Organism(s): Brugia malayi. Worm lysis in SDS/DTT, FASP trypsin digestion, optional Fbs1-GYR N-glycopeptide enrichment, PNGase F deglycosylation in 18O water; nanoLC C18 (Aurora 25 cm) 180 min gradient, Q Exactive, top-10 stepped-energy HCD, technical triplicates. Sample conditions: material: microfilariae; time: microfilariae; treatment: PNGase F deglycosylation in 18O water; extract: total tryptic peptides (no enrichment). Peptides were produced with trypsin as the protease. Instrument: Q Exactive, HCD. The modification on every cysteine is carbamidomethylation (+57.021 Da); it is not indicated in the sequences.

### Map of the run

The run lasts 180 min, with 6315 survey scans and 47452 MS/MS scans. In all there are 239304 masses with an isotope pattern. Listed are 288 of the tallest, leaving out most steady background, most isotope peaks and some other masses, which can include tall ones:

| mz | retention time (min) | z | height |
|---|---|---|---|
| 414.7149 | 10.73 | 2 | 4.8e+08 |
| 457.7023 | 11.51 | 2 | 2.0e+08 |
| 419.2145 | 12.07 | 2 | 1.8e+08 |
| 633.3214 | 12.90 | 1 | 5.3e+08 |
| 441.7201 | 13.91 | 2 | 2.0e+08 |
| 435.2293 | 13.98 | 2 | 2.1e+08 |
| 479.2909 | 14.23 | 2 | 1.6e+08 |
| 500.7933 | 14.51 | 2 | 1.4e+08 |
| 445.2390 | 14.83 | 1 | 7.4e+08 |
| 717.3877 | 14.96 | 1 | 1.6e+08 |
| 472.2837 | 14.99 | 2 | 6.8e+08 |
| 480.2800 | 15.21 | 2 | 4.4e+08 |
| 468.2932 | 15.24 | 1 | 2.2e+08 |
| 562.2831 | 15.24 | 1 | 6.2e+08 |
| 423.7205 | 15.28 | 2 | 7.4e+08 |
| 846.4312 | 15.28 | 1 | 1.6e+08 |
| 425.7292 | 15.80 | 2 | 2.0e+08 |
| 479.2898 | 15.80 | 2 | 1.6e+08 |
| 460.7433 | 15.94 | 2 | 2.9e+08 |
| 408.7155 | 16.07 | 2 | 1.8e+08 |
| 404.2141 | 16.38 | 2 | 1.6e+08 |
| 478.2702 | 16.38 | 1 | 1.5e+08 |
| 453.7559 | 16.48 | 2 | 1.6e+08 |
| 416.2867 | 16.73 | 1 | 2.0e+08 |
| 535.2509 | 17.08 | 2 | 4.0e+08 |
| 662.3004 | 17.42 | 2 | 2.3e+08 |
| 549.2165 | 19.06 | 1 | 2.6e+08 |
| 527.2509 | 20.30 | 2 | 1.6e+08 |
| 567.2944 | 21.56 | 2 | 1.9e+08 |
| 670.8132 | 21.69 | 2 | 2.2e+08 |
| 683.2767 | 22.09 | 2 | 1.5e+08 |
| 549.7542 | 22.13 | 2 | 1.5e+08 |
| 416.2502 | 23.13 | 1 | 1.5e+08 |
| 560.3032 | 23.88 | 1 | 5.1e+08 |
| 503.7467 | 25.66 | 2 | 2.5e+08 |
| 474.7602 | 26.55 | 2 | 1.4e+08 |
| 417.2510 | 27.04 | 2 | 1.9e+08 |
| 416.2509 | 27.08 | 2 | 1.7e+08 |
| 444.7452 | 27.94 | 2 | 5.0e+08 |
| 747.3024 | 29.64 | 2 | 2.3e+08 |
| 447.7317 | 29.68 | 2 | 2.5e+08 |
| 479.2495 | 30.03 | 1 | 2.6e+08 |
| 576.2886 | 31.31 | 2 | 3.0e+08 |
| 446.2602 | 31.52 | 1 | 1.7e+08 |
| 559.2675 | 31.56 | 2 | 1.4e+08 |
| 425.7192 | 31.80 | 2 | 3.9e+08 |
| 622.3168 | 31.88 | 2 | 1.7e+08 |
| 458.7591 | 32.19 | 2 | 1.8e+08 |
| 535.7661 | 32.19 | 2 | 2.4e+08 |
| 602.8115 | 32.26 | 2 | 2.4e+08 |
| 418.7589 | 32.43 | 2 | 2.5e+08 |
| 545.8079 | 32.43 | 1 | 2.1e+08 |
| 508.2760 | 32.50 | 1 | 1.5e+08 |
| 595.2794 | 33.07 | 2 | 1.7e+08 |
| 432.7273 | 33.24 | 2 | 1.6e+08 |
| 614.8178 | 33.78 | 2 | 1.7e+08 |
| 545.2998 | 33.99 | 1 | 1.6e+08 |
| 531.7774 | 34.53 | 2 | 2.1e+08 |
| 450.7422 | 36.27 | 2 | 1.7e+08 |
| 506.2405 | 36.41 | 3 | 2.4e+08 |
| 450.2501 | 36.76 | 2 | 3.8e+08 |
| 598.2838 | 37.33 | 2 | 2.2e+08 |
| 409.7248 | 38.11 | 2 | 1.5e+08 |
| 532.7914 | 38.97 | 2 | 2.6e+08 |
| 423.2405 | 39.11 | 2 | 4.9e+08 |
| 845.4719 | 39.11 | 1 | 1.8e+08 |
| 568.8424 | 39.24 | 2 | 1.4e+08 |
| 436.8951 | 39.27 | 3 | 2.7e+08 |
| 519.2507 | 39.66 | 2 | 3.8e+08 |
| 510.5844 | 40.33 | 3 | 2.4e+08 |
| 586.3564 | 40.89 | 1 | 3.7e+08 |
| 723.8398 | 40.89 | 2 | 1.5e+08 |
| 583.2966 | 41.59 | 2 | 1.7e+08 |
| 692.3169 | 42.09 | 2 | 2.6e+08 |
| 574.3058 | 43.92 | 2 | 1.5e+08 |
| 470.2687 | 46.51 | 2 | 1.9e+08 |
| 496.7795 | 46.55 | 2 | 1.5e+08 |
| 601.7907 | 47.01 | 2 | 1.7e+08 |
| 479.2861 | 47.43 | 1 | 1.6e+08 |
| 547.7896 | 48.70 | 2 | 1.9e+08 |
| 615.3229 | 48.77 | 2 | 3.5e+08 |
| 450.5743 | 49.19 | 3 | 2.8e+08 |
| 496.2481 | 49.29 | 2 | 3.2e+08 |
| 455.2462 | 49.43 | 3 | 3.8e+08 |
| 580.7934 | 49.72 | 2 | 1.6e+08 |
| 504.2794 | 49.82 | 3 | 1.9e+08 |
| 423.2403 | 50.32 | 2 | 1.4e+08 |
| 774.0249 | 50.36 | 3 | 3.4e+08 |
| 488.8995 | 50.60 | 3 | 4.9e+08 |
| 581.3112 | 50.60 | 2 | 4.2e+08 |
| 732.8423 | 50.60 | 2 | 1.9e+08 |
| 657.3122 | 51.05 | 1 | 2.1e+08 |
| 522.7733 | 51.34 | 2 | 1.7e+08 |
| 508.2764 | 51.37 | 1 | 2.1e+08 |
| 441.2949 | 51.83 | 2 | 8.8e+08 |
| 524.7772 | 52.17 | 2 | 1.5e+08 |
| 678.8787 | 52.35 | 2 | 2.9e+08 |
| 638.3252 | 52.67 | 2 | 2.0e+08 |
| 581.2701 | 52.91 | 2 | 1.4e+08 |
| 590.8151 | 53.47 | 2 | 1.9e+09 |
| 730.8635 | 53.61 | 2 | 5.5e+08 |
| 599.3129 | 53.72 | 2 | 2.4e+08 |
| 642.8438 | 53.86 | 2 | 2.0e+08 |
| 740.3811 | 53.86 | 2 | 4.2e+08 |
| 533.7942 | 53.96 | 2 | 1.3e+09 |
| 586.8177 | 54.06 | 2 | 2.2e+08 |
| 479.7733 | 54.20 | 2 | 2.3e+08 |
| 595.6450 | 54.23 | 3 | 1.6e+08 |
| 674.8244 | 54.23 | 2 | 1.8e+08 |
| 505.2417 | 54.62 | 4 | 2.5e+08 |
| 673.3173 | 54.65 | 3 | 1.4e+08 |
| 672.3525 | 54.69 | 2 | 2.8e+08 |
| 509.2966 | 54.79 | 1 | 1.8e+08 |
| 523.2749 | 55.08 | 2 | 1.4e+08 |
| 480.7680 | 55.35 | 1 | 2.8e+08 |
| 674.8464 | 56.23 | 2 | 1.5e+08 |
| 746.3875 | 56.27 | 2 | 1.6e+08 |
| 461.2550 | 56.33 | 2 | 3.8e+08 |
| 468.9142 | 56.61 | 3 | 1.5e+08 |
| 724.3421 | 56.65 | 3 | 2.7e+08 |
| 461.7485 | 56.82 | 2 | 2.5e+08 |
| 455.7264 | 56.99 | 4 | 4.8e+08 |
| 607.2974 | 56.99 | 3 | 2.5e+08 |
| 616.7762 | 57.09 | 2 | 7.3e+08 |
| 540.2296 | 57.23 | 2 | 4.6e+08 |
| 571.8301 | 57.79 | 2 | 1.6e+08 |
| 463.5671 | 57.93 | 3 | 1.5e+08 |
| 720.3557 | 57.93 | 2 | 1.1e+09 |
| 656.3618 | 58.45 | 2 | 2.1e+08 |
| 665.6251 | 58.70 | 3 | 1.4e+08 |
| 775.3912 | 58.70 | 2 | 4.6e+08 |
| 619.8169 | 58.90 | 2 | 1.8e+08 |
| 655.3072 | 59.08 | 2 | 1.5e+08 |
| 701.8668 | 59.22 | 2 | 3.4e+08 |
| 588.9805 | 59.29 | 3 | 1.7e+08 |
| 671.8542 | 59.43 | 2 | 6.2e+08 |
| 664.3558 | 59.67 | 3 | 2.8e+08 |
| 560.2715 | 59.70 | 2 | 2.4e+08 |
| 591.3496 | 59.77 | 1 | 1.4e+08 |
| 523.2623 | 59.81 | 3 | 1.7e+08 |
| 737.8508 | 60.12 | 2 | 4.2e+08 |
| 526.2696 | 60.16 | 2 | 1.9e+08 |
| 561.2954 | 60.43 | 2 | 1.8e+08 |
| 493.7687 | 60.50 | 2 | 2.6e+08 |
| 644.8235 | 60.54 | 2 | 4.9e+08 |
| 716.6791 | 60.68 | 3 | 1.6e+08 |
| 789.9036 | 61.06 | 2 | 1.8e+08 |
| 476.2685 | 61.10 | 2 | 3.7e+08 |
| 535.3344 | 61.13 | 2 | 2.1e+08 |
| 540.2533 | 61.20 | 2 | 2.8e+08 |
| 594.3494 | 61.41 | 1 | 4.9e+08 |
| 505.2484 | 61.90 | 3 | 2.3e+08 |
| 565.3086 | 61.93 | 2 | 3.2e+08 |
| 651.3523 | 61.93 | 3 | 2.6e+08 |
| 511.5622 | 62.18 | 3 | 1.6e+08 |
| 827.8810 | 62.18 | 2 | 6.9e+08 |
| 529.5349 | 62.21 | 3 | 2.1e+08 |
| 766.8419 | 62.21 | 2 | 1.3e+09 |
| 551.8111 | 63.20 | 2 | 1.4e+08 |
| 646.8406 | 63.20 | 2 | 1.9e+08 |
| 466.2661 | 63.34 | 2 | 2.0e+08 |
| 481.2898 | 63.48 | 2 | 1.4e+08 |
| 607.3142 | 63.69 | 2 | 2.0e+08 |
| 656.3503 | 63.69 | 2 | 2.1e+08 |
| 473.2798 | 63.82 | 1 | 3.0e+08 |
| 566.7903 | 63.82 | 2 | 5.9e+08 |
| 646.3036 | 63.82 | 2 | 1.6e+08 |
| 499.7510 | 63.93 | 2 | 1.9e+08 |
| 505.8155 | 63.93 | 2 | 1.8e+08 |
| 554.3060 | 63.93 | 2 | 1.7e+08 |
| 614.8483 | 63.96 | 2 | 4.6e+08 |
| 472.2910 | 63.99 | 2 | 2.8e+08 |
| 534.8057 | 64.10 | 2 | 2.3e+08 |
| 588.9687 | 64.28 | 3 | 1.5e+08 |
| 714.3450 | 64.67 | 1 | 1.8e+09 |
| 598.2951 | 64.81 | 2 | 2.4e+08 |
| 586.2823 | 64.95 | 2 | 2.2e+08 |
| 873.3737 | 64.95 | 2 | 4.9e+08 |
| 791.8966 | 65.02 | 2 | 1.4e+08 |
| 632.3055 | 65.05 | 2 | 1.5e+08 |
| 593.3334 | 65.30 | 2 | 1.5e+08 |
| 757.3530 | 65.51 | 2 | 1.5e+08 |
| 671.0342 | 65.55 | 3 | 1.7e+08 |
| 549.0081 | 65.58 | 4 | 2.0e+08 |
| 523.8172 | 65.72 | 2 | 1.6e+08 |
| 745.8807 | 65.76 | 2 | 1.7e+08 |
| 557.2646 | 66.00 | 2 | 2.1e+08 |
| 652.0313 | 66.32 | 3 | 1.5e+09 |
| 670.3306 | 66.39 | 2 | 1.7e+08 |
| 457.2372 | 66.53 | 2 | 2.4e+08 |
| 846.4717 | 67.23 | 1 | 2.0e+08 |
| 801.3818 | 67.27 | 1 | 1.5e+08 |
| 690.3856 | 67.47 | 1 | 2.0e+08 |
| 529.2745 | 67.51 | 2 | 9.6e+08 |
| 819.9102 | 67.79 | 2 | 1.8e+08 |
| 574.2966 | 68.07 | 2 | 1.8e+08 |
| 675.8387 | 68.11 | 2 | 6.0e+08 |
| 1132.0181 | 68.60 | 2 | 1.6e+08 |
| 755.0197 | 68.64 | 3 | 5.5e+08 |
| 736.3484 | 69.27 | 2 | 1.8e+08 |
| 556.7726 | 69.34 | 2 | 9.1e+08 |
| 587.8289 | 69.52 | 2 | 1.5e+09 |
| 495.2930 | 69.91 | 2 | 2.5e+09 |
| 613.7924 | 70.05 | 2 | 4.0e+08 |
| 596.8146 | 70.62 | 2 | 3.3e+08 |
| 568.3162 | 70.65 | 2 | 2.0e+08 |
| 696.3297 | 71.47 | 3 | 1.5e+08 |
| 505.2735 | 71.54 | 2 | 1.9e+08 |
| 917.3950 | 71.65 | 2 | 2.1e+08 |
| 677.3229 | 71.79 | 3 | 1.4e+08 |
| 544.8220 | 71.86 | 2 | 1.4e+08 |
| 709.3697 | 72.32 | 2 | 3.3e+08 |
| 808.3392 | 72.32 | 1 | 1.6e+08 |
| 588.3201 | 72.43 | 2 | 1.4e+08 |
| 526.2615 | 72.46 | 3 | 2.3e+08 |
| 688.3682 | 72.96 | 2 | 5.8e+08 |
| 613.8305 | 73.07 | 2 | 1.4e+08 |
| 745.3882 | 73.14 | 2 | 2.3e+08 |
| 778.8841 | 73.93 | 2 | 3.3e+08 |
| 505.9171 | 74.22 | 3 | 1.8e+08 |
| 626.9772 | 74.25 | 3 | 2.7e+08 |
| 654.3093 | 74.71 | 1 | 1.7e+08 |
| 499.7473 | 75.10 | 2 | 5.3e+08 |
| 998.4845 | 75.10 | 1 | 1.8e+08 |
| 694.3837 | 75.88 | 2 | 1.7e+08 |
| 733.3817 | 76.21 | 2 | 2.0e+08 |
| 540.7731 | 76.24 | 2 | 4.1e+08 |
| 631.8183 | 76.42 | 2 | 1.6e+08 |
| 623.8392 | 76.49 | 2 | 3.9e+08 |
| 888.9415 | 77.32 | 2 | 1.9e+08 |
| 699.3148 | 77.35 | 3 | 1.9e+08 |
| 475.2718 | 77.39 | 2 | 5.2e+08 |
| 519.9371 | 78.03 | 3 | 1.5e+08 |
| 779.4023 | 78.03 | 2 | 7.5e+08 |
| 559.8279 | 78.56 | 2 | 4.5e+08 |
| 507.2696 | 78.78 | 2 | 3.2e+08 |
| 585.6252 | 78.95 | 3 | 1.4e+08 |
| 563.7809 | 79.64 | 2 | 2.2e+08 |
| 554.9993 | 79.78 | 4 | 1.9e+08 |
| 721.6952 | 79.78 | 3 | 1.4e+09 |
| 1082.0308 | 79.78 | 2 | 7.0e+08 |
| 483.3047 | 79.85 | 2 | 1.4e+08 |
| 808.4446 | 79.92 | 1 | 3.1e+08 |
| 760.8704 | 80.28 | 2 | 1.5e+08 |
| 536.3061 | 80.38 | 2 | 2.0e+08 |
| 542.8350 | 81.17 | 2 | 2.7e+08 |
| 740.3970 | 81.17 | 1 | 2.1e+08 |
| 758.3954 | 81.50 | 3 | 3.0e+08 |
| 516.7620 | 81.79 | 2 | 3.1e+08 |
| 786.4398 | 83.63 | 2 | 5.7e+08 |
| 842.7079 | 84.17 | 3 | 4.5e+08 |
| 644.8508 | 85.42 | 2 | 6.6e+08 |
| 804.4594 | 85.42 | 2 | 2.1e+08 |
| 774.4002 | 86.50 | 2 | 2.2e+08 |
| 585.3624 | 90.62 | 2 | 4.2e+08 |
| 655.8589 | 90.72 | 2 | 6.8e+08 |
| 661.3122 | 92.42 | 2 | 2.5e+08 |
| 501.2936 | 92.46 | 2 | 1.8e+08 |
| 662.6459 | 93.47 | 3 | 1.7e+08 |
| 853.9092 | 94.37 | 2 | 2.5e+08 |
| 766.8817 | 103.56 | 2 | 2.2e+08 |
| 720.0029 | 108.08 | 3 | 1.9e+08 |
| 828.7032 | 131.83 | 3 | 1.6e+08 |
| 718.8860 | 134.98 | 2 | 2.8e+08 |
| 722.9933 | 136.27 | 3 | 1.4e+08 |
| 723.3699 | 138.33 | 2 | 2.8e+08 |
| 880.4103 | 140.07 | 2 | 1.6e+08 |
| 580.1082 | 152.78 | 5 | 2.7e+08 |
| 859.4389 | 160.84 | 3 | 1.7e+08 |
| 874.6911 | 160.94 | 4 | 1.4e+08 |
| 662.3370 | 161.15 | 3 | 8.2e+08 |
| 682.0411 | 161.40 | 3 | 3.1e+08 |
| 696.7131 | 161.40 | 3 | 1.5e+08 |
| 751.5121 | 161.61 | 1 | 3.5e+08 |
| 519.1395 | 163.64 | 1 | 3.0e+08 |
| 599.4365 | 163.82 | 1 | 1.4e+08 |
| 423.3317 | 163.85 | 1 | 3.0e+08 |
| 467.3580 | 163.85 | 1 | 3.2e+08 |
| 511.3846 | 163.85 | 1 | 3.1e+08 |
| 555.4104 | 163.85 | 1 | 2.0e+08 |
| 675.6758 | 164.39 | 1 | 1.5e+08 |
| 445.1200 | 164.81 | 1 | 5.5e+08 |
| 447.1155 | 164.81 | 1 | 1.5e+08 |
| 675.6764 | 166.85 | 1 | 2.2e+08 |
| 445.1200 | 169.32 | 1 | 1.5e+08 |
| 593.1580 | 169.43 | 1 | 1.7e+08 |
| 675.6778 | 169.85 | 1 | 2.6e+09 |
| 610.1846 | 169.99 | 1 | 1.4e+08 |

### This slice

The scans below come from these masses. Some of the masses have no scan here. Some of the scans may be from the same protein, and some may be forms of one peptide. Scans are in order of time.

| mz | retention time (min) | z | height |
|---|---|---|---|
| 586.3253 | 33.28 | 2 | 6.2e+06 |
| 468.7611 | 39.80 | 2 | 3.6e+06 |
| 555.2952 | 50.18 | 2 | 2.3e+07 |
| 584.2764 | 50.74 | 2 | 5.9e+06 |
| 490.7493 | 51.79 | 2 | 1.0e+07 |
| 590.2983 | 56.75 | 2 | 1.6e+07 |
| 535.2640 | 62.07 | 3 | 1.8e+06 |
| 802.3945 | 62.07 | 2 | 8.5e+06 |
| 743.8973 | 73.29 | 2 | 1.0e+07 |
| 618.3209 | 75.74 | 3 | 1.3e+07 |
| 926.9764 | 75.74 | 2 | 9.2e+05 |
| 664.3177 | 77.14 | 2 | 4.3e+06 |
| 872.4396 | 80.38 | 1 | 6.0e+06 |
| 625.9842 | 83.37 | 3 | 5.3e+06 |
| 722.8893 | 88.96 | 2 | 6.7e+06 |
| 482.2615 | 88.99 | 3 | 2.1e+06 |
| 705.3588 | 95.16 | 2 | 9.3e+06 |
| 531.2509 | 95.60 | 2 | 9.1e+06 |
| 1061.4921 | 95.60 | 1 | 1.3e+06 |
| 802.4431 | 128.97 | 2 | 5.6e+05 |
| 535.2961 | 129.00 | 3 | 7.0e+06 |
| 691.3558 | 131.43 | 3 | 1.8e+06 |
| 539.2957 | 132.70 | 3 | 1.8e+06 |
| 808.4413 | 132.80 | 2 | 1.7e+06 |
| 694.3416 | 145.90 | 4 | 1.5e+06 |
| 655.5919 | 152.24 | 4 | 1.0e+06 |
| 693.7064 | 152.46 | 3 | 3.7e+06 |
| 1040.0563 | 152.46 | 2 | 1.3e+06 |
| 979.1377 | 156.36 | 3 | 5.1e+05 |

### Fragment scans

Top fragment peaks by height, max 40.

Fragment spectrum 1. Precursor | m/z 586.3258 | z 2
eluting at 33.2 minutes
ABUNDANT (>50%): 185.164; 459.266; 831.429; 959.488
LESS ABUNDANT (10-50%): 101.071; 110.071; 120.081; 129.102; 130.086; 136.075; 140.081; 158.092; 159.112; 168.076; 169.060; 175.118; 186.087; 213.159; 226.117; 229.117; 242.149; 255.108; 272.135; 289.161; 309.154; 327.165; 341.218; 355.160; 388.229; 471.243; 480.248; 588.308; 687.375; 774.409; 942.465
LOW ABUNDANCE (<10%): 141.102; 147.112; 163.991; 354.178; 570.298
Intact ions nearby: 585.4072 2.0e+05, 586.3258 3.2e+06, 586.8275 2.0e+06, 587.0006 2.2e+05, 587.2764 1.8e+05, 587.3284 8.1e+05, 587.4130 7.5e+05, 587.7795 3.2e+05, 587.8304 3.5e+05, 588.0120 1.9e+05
Ion assignments:
831.43,y8
185.16,a2
959.49,y9
459.27,y4
588.31,y5
471.24,y9-H2O++
101.07,imm Q
175.12,y1
213.16,b2
272.14,y2-NH3
480.25,y9++
774.41,y7
687.38,y6
942.47,y9-NH3
289.16,y2
158.09,y1-NH3
388.23,y3
186.09,int QG
341.22,b3
229.12,int VE
242.15,int IQ
570.30,y5-H2O
Proposed peptide: VIQGSVEAVNR (99%)

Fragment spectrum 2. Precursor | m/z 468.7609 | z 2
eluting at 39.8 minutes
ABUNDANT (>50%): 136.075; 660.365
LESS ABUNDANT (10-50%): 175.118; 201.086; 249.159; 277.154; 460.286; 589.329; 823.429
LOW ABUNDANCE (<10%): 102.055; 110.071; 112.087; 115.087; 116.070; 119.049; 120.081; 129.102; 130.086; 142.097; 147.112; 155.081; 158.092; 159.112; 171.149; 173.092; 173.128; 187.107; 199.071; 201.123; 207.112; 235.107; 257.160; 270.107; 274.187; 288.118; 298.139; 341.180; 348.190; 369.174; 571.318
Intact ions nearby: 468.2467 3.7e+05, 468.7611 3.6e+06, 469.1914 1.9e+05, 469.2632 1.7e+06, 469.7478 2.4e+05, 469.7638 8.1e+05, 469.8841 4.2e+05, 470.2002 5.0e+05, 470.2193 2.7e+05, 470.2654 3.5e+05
Ion assignments:
136.08,imm Y
660.37,y6
249.16,a2
175.12,y1
460.29,y4
823.43,y7
589.33,y5
277.15,b2
201.09,int AE
270.11,int AES-H2O
288.12,int AES
257.16,y2-NH3
173.09,int AE-CO
207.11,int YA-CO
158.09,y1-NH3
159.11,int SV-CO
235.11,int YA
102.06,imm E
187.11,int SV
571.32,y5-H2O
274.19,y2
348.19,b3
112.09,imm R-NH3
Proposed peptide: LYAESVVR (99%)

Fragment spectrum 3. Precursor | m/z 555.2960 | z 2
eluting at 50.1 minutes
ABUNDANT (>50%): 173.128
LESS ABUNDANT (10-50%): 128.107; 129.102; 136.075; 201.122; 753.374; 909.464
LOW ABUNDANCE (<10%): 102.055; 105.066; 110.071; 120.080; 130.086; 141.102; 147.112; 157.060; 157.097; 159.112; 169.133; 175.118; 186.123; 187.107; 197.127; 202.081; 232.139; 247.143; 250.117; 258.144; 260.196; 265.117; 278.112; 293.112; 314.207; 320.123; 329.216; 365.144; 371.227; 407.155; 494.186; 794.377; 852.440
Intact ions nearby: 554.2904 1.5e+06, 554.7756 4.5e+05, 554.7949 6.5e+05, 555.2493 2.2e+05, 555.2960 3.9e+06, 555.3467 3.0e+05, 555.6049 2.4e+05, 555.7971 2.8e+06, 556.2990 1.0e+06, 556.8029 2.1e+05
Ion assignments:
173.13,a2
909.46,y8
201.12,b2
129.10,y1-H2O
136.08,imm Y
753.37,y6
258.14,b3
147.11,y1
202.08,int SN
260.20,y2
130.09,y1-NH3
293.11,int YE
159.11,int VS-CO
371.23,y3-H2O
365.14,int SNY
494.19,int SNYE
187.11,int VS
157.10,int GV
265.12,int YE-CO
102.06,imm E
278.11,int NY
852.44,y7
250.12,int NY-CO
407.16,int NYE
Proposed peptide: SIGVSNYEIK (99%)

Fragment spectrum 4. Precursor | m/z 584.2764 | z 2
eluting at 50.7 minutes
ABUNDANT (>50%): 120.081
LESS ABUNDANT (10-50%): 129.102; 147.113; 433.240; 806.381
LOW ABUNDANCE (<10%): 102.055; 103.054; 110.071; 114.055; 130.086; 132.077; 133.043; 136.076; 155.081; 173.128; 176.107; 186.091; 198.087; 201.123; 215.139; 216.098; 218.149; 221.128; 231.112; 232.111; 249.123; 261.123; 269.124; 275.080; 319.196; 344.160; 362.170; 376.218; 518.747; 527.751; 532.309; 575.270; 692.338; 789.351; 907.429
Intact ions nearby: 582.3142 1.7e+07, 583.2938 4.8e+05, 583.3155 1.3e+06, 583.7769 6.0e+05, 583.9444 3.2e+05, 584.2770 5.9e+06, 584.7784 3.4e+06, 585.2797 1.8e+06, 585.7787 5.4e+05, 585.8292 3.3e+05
Ion assignments:
120.08,imm F
433.24,y5
129.10,y1-H2O
806.38,y8
147.11,y1
692.34,y7
907.43,y9
532.31,y6
261.12,b2
130.09,y1-NH3
218.15,y2
221.13,int FT-CO
216.10,int TN
198.09,int TN-H2O
518.75,y10-H2O++
231.11,int FT-H2O
575.27,p-H2O++
133.04,imm C(cam)
527.75,y10++
275.08,int NC
376.22,y4
344.16,b3-H2O
319.20,y3
249.12,int FT
201.12,y2-NH3
789.35,y8-NH3
114.06,b1
362.17,b3
Proposed peptide: [Acetyl]-AFTNCVGGTAK (99%)

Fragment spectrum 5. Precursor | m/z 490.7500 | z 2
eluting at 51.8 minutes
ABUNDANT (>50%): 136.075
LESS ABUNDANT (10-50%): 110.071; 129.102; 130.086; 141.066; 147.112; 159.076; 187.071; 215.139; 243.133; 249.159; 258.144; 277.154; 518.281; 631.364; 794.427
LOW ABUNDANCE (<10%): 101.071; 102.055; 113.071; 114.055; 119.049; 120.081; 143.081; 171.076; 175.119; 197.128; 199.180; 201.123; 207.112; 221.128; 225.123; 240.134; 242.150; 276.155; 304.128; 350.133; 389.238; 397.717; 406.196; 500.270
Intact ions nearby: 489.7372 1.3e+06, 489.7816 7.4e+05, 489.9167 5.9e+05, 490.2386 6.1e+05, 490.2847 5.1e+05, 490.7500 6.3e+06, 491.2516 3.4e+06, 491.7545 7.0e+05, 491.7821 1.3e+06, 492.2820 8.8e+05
Ion assignments:
136.08,imm Y
159.08,a2
794.43,y6
631.36,y5
129.10,y1-H2O
249.16,int YL-CO
215.14,int LE-CO
243.13,int LE
147.11,y1
258.14,y2-H2O
130.09,y1-NH3
518.28,y4
187.07,b2
277.15,int YL
389.24,y3
276.16,y2
500.27,y4-H2O
102.06,imm E
406.20,int YLE
225.12,int LE-H2O
350.13,b3
397.72,y6++
Proposed peptide: DAYLELEK (99%)

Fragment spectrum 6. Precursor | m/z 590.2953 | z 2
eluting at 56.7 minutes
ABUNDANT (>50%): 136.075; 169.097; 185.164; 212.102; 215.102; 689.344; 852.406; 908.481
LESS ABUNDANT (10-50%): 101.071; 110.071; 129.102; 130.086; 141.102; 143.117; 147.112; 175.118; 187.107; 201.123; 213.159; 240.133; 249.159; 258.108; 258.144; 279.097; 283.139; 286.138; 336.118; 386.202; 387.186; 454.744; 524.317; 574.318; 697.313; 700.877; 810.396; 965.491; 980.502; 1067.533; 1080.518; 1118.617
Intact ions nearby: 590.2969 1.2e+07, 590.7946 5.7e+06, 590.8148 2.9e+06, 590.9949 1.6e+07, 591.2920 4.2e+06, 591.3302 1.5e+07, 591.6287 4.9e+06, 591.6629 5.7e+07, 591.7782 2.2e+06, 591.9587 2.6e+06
Ion assignments:
136.08,imm Y
852.41,y7
689.34,y6
215.10,b2
258.14,y2-H2O
574.32,y5
187.11,a2
965.49,y8
387.19,y3-NH3
129.10,y1-H2O
336.12,int YDG
1080.52,y9
147.11,y1
279.10,int YD
130.09,y1-NH3
386.20,y3-H2O
101.07,imm Q
258.11,int QE
286.14,int DGL
Proposed peptide: VDIYDGLQEK (90%)
Probable co-eluting peptide: ISGLIYEETR [z=2] - y1 175.12, b2 201.12, y5 697.31, y6 810.40, y8 980.50, y9 1067.53

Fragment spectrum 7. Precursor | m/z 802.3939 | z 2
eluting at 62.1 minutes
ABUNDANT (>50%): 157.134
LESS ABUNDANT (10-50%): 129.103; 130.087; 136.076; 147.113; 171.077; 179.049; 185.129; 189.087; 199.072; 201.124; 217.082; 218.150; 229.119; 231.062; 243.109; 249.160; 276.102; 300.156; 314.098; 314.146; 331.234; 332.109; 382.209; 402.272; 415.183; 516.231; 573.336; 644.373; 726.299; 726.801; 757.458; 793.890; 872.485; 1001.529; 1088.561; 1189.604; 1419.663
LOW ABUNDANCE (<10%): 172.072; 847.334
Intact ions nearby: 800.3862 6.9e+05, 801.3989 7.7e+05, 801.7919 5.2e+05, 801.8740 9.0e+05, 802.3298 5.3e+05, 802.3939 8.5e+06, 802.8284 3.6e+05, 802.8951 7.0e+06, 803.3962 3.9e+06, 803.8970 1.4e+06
Ion assignments:
157.13,a2
573.34,y6
185.13,b2
644.37,y7
1088.56,y11
218.15,y2
332.11,int DDT
872.49,y9
147.11,y1
129.10,y1-H2O
243.11,int AGN
314.10,int DDT-H2O
757.46,y8
300.16,b3
1001.53,y10
331.23,y3
217.08,int DT
229.12,int LD
516.23,b5
1419.66,y14
402.27,y4
130.09,y1-NH3
199.07,int DT-H2O
201.12,y2-NH3
231.06,int DD
415.18,b4
171.08,int TS-H2O
1189.60,y12
314.15,int AGNA
189.09,int TS
172.07,int GN
847.33,b8
Proposed peptide: ALDDTSEDLAGNALAK (99%)

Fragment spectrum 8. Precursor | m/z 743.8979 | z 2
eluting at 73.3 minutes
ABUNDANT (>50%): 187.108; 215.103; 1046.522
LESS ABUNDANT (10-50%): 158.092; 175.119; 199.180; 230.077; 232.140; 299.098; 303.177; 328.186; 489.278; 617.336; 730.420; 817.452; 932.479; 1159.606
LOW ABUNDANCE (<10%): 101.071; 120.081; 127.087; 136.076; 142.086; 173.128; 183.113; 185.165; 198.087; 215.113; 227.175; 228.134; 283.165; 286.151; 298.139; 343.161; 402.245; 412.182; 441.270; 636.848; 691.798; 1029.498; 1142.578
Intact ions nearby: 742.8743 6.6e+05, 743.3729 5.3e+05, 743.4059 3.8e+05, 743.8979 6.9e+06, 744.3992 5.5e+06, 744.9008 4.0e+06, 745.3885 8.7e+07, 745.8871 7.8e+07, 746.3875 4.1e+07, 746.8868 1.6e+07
Ion assignments:
187.11,a2
215.10,b2
1046.52,y10
328.19,b3
817.45,y8
1159.61,y11
932.48,y9
303.18,y3
617.34,y6
489.28,y5
232.14,y2
175.12,y1
199.18,int IL-CO
158.09,y1-NH3
230.08,int ND
730.42,y7
402.25,y4
636.85,y12++
228.13,int LN
286.15,y3-NH3
1029.50,y10-NH3
343.16,int LND
441.27,b4
227.18,int IL
215.11,y2-NH3
101.07,imm Q
1142.58,y11-NH3
Proposed peptide: DVILNDSIQSVAGR (99%)

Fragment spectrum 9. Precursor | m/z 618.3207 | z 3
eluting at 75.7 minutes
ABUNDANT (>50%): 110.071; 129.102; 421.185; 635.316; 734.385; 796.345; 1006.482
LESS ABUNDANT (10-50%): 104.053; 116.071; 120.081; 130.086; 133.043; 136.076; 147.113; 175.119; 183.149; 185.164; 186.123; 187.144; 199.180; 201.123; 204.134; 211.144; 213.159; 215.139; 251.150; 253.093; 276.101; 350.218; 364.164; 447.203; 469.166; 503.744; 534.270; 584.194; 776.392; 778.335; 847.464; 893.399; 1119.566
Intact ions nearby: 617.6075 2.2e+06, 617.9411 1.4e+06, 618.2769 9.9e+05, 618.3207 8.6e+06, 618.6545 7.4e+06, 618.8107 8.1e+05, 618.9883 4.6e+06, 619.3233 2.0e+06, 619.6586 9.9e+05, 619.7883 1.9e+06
Ion assignments:
421.19,y4
110.07,imm H
635.32,y6
1006.48,b9
734.39,y7
129.10,y1-H2O
796.35,b7
534.27,y5
253.09,int HD
204.13,y2
364.16,y3
350.22,b3
185.16,a2
893.40,b8
187.14,int TL-CO
447.20,b8++
183.15,int PL-CO
778.34,b7-H2O
847.46,y8
130.09,y1-NH3
147.11,y1
201.12,int VT
211.14,int PL
133.04,imm C(cam)
1119.57,b10
251.15,int LH
215.14,int TL
186.12,y2-H2O
469.17,int HDTD
213.16,b2
503.74,b9++
Proposed peptide: VLHDTDDPLIVTLGCGK (99%)

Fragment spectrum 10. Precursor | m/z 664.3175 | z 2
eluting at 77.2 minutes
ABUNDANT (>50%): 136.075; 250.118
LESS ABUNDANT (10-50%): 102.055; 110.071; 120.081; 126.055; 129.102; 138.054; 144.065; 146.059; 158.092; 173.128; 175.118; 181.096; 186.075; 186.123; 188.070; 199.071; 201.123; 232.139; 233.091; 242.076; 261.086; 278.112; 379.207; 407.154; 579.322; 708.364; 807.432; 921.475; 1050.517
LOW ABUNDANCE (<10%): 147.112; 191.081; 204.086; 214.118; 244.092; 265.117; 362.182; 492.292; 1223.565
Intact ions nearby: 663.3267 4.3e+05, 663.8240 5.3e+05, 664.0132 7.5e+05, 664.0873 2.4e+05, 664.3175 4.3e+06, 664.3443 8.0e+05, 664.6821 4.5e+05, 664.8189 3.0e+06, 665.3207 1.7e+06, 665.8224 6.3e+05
Ion assignments:
136.08,imm Y
250.12,a2
708.36,y6
1050.52,y9
921.48,y8
579.32,y5
120.08,imm F
278.11,b2
407.15,b3
261.09,b2-NH3
175.12,y1
173.13,int SL-CO
102.06,imm E
807.43,y7
379.21,y3
158.09,y1-NH3
201.12,int SL
186.12,int NV-CO
232.14,y2
362.18,y3-NH3
492.29,y4
214.12,int NV
244.09,int EN
Proposed peptide: NYENVESLFGR (99%)

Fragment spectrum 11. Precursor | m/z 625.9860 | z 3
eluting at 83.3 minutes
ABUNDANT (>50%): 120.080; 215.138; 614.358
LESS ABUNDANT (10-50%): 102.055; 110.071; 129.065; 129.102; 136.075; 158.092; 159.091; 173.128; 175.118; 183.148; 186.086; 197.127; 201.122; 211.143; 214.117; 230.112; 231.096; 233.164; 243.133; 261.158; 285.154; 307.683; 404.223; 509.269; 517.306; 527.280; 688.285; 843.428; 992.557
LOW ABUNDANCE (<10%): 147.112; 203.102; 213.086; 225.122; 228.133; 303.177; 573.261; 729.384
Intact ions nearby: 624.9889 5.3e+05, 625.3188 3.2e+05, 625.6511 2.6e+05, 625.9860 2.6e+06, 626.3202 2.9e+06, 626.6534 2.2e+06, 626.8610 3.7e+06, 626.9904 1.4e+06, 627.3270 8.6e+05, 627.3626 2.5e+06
Ion assignments:
614.36,y5
215.14,a2
136.08,imm Y
175.12,y1
102.06,a1
214.12,int VN
404.22,y3
243.13,b2
183.15,int PL-CO
843.43,y7
509.27,b5-H2O
158.09,y1-NH3
517.31,y4
186.09,int NA
307.68,y5++
211.14,int PL
285.15,int VNA
527.28,b5
230.11,int TQ
231.10,int TE
303.18,y2
729.38,y6
225.12,b2-H2O
203.10,int TE-CO
228.13,int LN
213.09,int DP
Proposed peptide: EIVNAYTELNDPLTQR (99%)

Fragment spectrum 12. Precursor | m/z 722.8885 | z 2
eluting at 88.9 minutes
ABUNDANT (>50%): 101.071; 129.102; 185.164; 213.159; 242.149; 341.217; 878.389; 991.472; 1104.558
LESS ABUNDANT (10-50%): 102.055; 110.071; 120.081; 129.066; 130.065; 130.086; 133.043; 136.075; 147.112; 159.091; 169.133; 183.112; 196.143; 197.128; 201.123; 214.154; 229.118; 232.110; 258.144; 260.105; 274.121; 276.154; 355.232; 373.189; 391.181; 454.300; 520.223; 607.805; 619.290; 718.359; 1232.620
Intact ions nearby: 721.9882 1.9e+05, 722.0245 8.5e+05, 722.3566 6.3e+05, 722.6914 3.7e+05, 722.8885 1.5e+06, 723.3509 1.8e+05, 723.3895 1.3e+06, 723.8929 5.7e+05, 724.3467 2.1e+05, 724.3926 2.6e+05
Ion assignments:
185.16,a2
341.22,b3
101.07,imm Q
991.47,y8
878.39,y7
242.15,int LQ
129.10,y1-H2O
1104.56,y9
213.16,b2
232.11,int CV-CO
214.15,int LQ-CO
520.22,y4
147.11,y1
258.14,y2-H2O
130.09,y1-NH3
133.04,imm C(cam)
274.12,int IC
619.29,y5
260.11,int CV
607.81,y10-H2O++
276.15,y2
391.18,y3
454.30,b4
718.36,y6
355.23,int LQI
229.12,int VE
1232.62,y10
102.06,imm E
201.12,int VE-CO
373.19,int ICV
Proposed peptide: VLQIICVVEDEK (99%)

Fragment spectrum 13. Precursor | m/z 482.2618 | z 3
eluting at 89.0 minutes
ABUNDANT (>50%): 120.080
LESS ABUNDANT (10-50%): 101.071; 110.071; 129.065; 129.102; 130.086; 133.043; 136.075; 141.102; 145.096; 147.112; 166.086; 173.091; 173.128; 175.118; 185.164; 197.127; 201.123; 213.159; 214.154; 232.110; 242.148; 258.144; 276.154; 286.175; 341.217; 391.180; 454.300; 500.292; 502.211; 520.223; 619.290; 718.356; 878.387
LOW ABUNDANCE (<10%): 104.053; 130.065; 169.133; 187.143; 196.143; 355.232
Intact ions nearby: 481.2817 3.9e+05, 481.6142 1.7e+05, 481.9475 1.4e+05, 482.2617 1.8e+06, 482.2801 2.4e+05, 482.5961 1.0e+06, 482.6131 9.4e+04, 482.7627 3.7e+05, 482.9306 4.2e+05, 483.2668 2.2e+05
Same neutral mass as scan 12, in a different charge state and at about the same time. Recurring here: that scan's b4, y1, y2, y3, y4, y5, y6 and y7.
Ion assignments:
185.16,a2
341.22,b3
101.07,imm Q
129.10,y1-H2O
258.14,y2-H2O
133.04,imm C(cam)
619.29,y5
213.16,b2
520.22,y4
147.11,y1
276.15,y2
454.30,b4
718.36,y6
878.39,y7
130.09,y1-NH3
502.21,y4-H2O
391.18,y3
355.23,int LQI
Proposed peptide: VLQIICVVEDEK (99%)

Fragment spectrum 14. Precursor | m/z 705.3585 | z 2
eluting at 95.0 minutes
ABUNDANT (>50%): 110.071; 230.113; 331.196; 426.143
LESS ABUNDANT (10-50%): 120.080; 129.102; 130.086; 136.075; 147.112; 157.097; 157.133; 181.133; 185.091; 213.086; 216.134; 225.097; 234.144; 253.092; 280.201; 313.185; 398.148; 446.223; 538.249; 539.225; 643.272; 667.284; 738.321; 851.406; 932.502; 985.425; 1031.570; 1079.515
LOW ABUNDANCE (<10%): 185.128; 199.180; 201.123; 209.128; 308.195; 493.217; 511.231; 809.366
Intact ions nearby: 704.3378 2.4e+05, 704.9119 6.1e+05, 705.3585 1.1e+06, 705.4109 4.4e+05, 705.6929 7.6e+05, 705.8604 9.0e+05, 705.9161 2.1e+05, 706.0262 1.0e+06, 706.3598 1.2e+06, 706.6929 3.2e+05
Ion assignments:
110.07,imm H
331.20,y3
426.14,b3
129.10,y1-H2O
234.14,y2
398.15,a3
147.11,y1
539.23,b4
130.09,y1-NH3
667.28,b5
225.10,int DH-CO
738.32,b6
313.19,y3-H2O
1079.52,b9
253.09,int DH
213.09,int DP
157.13,int AL-CO
185.09,int PS
446.22,y4
216.13,y2-H2O
851.41,b7
157.10,int PS-CO
185.13,int AL
511.23,a4
Proposed peptide: [Acetyl]-MDHLQALIDPSK (99%)

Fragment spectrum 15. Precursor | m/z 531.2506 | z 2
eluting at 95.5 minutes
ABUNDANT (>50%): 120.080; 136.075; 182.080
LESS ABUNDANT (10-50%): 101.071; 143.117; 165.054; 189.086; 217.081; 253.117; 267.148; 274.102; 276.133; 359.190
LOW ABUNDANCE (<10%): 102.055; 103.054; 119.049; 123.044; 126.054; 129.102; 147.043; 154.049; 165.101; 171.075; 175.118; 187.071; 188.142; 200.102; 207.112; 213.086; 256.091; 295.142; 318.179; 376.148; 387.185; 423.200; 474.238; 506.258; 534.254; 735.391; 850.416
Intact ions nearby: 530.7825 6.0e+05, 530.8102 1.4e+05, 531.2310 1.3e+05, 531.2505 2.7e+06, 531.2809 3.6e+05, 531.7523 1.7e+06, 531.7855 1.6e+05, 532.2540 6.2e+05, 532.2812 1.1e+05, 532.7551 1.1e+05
Ion assignments:
120.08,imm F
182.08,y1
136.08,imm Y
274.10,b3
217.08,b2
189.09,a2
276.13,int FQ
267.15,int FF-CO
253.12,y2
359.19,a4
101.07,imm Q
534.25,b5
387.19,b4
295.14,int FF
423.20,int FFQ
318.18,int GIF
506.26,a5
256.09,b3-H2O
187.07,int EG
102.06,imm E
200.10,int QA
Proposed peptide: SEGIFFQAY (99%)

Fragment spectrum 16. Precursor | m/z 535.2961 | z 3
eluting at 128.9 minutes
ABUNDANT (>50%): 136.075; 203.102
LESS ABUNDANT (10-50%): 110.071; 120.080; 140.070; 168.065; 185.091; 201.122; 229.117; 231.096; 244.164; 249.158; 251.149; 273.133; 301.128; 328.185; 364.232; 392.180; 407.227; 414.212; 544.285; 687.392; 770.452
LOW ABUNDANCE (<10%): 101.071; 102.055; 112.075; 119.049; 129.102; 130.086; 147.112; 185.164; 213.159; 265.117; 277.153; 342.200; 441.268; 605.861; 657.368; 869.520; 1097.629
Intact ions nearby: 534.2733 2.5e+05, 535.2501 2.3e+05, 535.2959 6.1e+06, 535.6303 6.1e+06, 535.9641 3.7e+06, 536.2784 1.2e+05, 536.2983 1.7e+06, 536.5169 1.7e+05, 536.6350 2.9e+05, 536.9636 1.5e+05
Ion assignments:
136.08,imm Y
203.10,a2
110.07,imm H
249.16,int YL-CO
231.10,b2
301.13,int HY
364.23,int LIH
244.16,y2
201.12,int LD-CO
392.18,int YLD
229.12,int LD
687.39,y11++
770.45,y6
273.13,int HY-CO
328.19,int DLV
251.15,int IH
407.23,y3
414.21,int IHY
544.29,y4
147.11,y1
1097.63,y9
102.06,imm E
441.27,int LDLV
277.15,int YL
129.10,y1-H2O
869.52,y7
657.37,y5
185.16,int LV-CO
213.16,int LV
605.86,y10++
130.09,y1-NH3
342.20,int LDL
Proposed peptide: TEYLDLVLIHYPK (99%)

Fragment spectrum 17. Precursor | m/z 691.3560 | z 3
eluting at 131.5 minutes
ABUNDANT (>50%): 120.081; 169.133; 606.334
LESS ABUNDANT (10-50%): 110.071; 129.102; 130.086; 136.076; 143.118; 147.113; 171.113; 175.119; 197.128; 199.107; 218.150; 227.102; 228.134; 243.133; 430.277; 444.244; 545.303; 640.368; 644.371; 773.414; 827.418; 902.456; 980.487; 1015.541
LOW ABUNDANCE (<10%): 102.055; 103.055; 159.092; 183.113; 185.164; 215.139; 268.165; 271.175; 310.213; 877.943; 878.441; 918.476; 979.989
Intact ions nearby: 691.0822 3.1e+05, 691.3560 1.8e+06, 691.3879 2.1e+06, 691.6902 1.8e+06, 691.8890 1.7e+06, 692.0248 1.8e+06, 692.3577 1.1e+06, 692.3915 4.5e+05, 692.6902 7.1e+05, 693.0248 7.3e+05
Ion assignments:
120.08,imm F
110.07,imm H
444.24,y4
143.12,a2
218.15,y2
129.10,y1-H2O
980.49,y17++ 13C
640.37,y6
130.09,y1-NH3
171.11,b2
147.11,y1
827.42,y14++
878.44,y15++ 13C
979.99,y17++
102.06,imm E
877.94,y15++
918.48,y8
Proposed peptide: LGFTLNEEHIFMPVPEAK (99%)
Probable co-eluting peptide: GIPVLEEVDAALR [z=2] - y1 175.12, b3 268.17, y4 430.28, y5 545.30, y6 644.37, y7 773.41, y8 902.46, y9 1015.54

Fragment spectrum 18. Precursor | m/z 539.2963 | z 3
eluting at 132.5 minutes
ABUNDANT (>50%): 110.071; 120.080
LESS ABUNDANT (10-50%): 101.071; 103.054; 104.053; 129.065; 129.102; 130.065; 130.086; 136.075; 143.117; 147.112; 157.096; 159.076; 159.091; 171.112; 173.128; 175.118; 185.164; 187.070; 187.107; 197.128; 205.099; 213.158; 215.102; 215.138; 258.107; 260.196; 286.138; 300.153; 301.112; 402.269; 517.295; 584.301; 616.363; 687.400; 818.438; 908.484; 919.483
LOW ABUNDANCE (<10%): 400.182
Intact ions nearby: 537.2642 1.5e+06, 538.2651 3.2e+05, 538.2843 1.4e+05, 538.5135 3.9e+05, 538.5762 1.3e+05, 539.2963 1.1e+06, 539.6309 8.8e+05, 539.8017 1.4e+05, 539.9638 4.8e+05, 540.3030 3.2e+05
Ion assignments:
687.40,y7
129.10,y1-H2O
185.16,a2
147.11,y1
104.05,imm M
818.44,y8
616.36,y6
130.09,y1-NH3
517.30,y5
258.11,int DAA
919.48,y9
260.20,y2
286.14,int AVD
101.07,imm Q
301.11,int GQD
213.16,b2
300.15,int DAI
402.27,y4
584.30,b6
400.18,int VGQD
Proposed peptide: IVGQDAITMAVDAALK (99%)

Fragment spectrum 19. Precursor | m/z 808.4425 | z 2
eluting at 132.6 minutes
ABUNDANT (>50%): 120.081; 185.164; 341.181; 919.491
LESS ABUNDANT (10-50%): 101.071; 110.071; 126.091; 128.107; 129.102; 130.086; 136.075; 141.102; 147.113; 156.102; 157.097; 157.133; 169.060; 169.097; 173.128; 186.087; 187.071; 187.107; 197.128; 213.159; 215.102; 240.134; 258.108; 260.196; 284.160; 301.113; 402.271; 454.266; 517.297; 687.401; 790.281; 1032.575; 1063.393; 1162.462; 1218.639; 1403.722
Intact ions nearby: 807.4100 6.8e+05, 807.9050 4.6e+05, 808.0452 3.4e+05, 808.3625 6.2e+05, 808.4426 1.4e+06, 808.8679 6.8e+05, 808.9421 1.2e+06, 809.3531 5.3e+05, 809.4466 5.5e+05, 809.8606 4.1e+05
The same neutral mass as scan 18, at another charge and at about the same time. Recurring here: scan 18's b2, y1, y2, y4, y5, y7 and y9.
Ion assignments:
185.16,a2
919.49,y9
101.07,imm Q
213.16,b2
129.10,y1-H2O
301.11,int GQD
147.11,y1
1032.58,y10
1403.72,y14
402.27,y4
130.09,y1-NH3
687.40,y7
1218.64,y12
517.30,y5
258.11,int DAA
260.20,y2
Proposed peptide: IVGQDAITMAVDAALK (99%)

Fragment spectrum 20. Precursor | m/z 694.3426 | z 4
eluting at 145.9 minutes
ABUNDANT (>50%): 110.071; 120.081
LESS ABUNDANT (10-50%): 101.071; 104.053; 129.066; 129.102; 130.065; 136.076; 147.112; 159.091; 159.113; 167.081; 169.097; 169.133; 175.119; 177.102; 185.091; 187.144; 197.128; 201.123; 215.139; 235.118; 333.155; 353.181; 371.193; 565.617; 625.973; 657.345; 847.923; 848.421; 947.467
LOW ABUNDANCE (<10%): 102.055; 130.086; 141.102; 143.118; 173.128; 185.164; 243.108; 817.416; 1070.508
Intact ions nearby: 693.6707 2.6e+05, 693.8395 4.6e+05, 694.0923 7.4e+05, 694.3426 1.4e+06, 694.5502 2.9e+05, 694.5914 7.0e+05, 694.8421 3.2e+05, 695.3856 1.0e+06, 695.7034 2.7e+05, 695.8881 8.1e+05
Ion assignments:
120.08,imm F
110.07,imm H
848.42,y14++ 13C
847.92,y14++
657.35,y5
104.05,imm M
101.07,imm Q
235.12,int HP
353.18,b3-H2O
215.14,a2
175.12,y1
371.19,b3
947.47,b8
185.09,int PS
565.62,y14+++
167.08,int PS-H2O
333.16,int FGQ
243.11,int NQ
102.06,a1
1070.51,y8
Proposed peptide: EIQIFGQMMPSVNQVEFHPHFTR as its M+2 isotope (85%)

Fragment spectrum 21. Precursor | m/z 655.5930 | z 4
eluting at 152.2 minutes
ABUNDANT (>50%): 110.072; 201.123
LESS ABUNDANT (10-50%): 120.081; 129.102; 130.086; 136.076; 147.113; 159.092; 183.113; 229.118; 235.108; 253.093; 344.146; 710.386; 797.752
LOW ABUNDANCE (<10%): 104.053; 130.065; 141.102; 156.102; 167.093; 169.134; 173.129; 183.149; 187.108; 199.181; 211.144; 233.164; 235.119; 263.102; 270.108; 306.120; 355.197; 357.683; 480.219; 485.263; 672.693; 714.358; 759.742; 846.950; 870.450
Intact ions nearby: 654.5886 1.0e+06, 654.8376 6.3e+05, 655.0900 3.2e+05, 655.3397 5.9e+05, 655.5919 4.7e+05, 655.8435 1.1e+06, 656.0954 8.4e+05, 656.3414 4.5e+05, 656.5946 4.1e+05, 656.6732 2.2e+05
Ion assignments:
201.12,a2
110.07,imm H
120.08,imm F
229.12,b2
710.39,y20+++
235.11,int DF-CO
344.15,b3
129.10,y1-H2O
797.75,y22+++
147.11,y1
253.09,int HD
130.09,y1-NH3
263.10,int DF
870.45,y8
270.11,int PDG
104.05,imm M
714.36,y6
187.11,int SV
235.12,int HP
357.68,y6++
485.26,y9++
672.69,y19+++
846.95,y16++
Proposed peptide: DLDFISVHPDGLLLDVGVHDAIMK (90%)

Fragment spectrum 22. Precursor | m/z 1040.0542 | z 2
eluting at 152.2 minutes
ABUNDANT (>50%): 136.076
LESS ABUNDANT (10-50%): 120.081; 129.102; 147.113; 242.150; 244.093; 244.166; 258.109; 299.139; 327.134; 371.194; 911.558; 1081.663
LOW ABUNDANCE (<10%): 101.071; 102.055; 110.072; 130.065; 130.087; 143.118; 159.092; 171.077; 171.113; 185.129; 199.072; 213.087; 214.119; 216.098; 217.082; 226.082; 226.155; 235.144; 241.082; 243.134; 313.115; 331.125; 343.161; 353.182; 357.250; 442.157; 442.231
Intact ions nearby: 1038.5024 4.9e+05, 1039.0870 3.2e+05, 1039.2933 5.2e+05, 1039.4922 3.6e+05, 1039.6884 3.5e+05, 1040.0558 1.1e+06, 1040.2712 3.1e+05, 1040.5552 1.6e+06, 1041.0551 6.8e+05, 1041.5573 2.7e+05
Ion assignments:
136.08,imm Y
299.14,a2
244.17,y2
327.13,b2
1081.66,y10
129.10,y1-H2O
258.11,int QE
147.11,y1
244.09,int NE
911.56,y8
242.15,int LQ
371.19,int LQE
102.06,imm E
216.10,int NE-CO
214.12,int VN
357.25,y3
442.23,int ALQE
101.07,imm Q
243.13,int EL
353.18,int LQE-H2O
226.16,y2-H2O
343.16,int VNE
185.13,int IA
199.07,int ES-H2O
226.08,int NE-H2O
171.11,int LG
143.12,int LG-CO
313.12,int NES-H2O
217.08,int ES
130.09,y1-NH3
331.13,int NES
Proposed peptide: YYVNESELGIALQELLPK (90%)

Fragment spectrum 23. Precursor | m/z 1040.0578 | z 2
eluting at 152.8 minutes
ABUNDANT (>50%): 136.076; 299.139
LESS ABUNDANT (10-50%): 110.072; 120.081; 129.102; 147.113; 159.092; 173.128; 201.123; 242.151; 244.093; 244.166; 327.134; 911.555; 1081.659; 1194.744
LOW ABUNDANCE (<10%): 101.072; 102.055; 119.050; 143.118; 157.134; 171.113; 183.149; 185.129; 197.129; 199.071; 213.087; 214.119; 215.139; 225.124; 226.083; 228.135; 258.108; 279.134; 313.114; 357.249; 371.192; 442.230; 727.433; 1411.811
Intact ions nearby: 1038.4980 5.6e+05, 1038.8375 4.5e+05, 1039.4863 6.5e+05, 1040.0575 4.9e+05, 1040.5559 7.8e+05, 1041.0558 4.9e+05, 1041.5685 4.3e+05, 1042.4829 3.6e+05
The same precursor as scan 22. Recurring here: scan 22's b2, y1, y2, y3, y8 and y10.
Ion assignments:
136.08,imm Y
299.14,a2
244.17,y2
327.13,b2
1081.66,y10
129.10,y1-H2O
244.09,int NE
911.56,y8
242.15,int LQ
1194.74,y11
147.11,y1
226.08,int NE-H2O
101.07,imm Q
371.19,int LQE
357.25,y3
214.12,int VN
102.06,imm E
171.11,int LG
143.12,int LG-CO
258.11,int QE
185.13,int IA
157.13,int IA-CO
727.43,y6
442.23,int ALQE
Proposed peptide: YYVNESELGIALQELLPK (90%)

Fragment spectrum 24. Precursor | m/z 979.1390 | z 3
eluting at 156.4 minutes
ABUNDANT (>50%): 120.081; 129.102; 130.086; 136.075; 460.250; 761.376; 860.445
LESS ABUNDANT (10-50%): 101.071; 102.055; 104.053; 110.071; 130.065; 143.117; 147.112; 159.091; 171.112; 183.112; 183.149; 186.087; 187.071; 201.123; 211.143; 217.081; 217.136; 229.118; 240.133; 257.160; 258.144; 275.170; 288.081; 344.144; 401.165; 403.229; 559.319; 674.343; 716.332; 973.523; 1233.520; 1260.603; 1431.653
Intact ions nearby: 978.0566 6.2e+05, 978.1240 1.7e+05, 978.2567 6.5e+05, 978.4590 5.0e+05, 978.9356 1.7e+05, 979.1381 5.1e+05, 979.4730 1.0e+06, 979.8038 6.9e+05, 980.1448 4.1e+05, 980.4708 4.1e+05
Ion assignments:
860.45,y9
761.38,y8
129.10,y1-H2O
460.25,y5
130.09,y1-NH3
559.32,y6
1260.60,y13
258.14,y2-NH3
201.12,int ID-CO
104.05,imm M
147.11,y1
229.12,int ID
288.08,int GDD
401.17,int IGDD
403.23,y4
102.06,imm E
344.14,int IDD
171.11,int GL
101.07,imm Q
973.52,y10
257.16,y2-H2O
143.12,int GL-CO
674.34,y7
217.08,int TD
186.09,int GGA
1431.65,b14
1233.52,b12
275.17,y2
Proposed peptide: AAIDDMGLTTDEVVMIGDDIVSDVGGAQK (90%)

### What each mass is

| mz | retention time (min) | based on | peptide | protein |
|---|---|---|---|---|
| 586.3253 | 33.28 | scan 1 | VIQGSVEAVNR | Phospholysine phosphohistidine inorganic pyrophosphate phosphatase (A0A7I4K7B3) |
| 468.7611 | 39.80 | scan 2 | LYAESVVR | Phospholysine phosphohistidine inorganic pyrophosphate phosphatase (A0A7I4K7B3) |
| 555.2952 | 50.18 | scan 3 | SIGVSNYEIK | Bm4305 (A0A0H5S564) |
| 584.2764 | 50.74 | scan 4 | [Acetyl]-AFTNCVGGTAK | Bm4305 (A0A0H5S564) |
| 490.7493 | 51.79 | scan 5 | DAYLELEK | Bm4305 (A0A0H5S564) |
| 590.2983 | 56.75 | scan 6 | VDIYDGLQEK | Bma-kars-1 |
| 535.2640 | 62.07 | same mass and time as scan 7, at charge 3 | ALDDTSEDLAGNALAK | bma-eef-1b.1.1 |
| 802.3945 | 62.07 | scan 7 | ALDDTSEDLAGNALAK | bma-eef-1b.1.1 |
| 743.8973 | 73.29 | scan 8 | DVILNDSIQSVAGR | Bma-kars-1 |
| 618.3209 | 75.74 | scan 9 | VLHDTDDPLIVTLGCGK | Phospholysine phosphohistidine inorganic pyrophosphate phosphatase (A0A7I4K7B3) |
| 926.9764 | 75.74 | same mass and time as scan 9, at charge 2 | VLHDTDDPLIVTLGCGK | Phospholysine phosphohistidine inorganic pyrophosphate phosphatase (A0A7I4K7B3) |
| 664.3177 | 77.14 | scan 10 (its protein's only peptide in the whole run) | NYENVESLFGR | Bma-suf-1 (rests on one peptide) |
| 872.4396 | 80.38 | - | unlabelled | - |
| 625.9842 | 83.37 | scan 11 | EIVNAYTELNDPLTQR | Bma-kars-1 |
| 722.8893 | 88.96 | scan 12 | VLQIICVVEDEK | bma-eef-1b.1.1 |
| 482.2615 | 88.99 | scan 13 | VLQIICVVEDEK | bma-eef-1b.1.1 |
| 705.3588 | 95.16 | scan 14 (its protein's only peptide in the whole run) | [Acetyl]-MDHLQALIDPSK | Bma-emo-1 (rests on one peptide) |
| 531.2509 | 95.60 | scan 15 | SEGIFFQAY | Bm4305 (A0A0H5S564) |
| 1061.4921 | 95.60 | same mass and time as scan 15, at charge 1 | SEGIFFQAY | Bm4305 (A0A0H5S564) |
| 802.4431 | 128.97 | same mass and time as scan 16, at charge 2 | TEYLDLVLIHYPK | Bm4305 (A0A0H5S564) |
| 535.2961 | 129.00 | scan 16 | TEYLDLVLIHYPK | Bm4305 (A0A0H5S564) |
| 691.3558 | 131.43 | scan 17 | LGFTLNEEHIFMPVPEAK | Phospholysine phosphohistidine inorganic pyrophosphate phosphatase (A0A7I4K7B3) |
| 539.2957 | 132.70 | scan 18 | IVGQDAITMAVDAALK | Bm4305 (A0A0H5S564) |
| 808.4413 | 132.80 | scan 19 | IVGQDAITMAVDAALK | Bm4305 (A0A0H5S564) |
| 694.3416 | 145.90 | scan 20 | EIQIFGQMMPSVNQVEFHPHFTR as its M+2 isotope | Bm4305 (A0A0H5S564) |
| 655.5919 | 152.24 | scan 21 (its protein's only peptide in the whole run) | DLDFISVHPDGLLLDVGVHDAIMK | bma-ppk-1 (rests on one peptide) |
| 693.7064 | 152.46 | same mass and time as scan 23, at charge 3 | YYVNESELGIALQELLPK | Bm4305 (A0A0H5S564) |
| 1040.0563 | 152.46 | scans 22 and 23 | YYVNESELGIALQELLPK | Bm4305 (A0A0H5S564) |
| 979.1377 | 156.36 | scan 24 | AAIDDMGLTTDEVVMIGDDIVSDVGGAQK | Phospholysine phosphohistidine inorganic pyrophosphate phosphatase (A0A7I4K7B3) |

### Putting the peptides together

- Scans 1, 2, 9, 17 and 24: 5 peptides of Phospholysine phosphohistidine inorganic pyrophosphate phosphatase (Bm12331, A0A7I4K7B3). These scans cover residues 30-48, 68-85, 138-154 and 194-222 of its 266 residues.
- Scans 3, 4, 5, 15, 16, 18, 19, 20, 22 and 23: 8 peptides of Bm4305 (Bm4305, A0A0H5S564). These scans cover residues 2-12, 29-44, 55-72, 110-122, 139-146, 155-164, 168-190 and 199-207 of its 296 residues.
- Scans 6, 8 and 11: 3 peptides of Lysine--tRNA ligase (Bma-kars-1, A0A0I9N6S0). These scans cover residues 107-120, 384-393 and 484-499 of its 579 residues.
- Scans 7, 12 and 13: 2 peptides of BMA-EEF-1B.2, isoform b (bma-eef-1b.1.1, A0A0H5S200). These scans cover residues 95-110 and 256-267 of its 296 residues.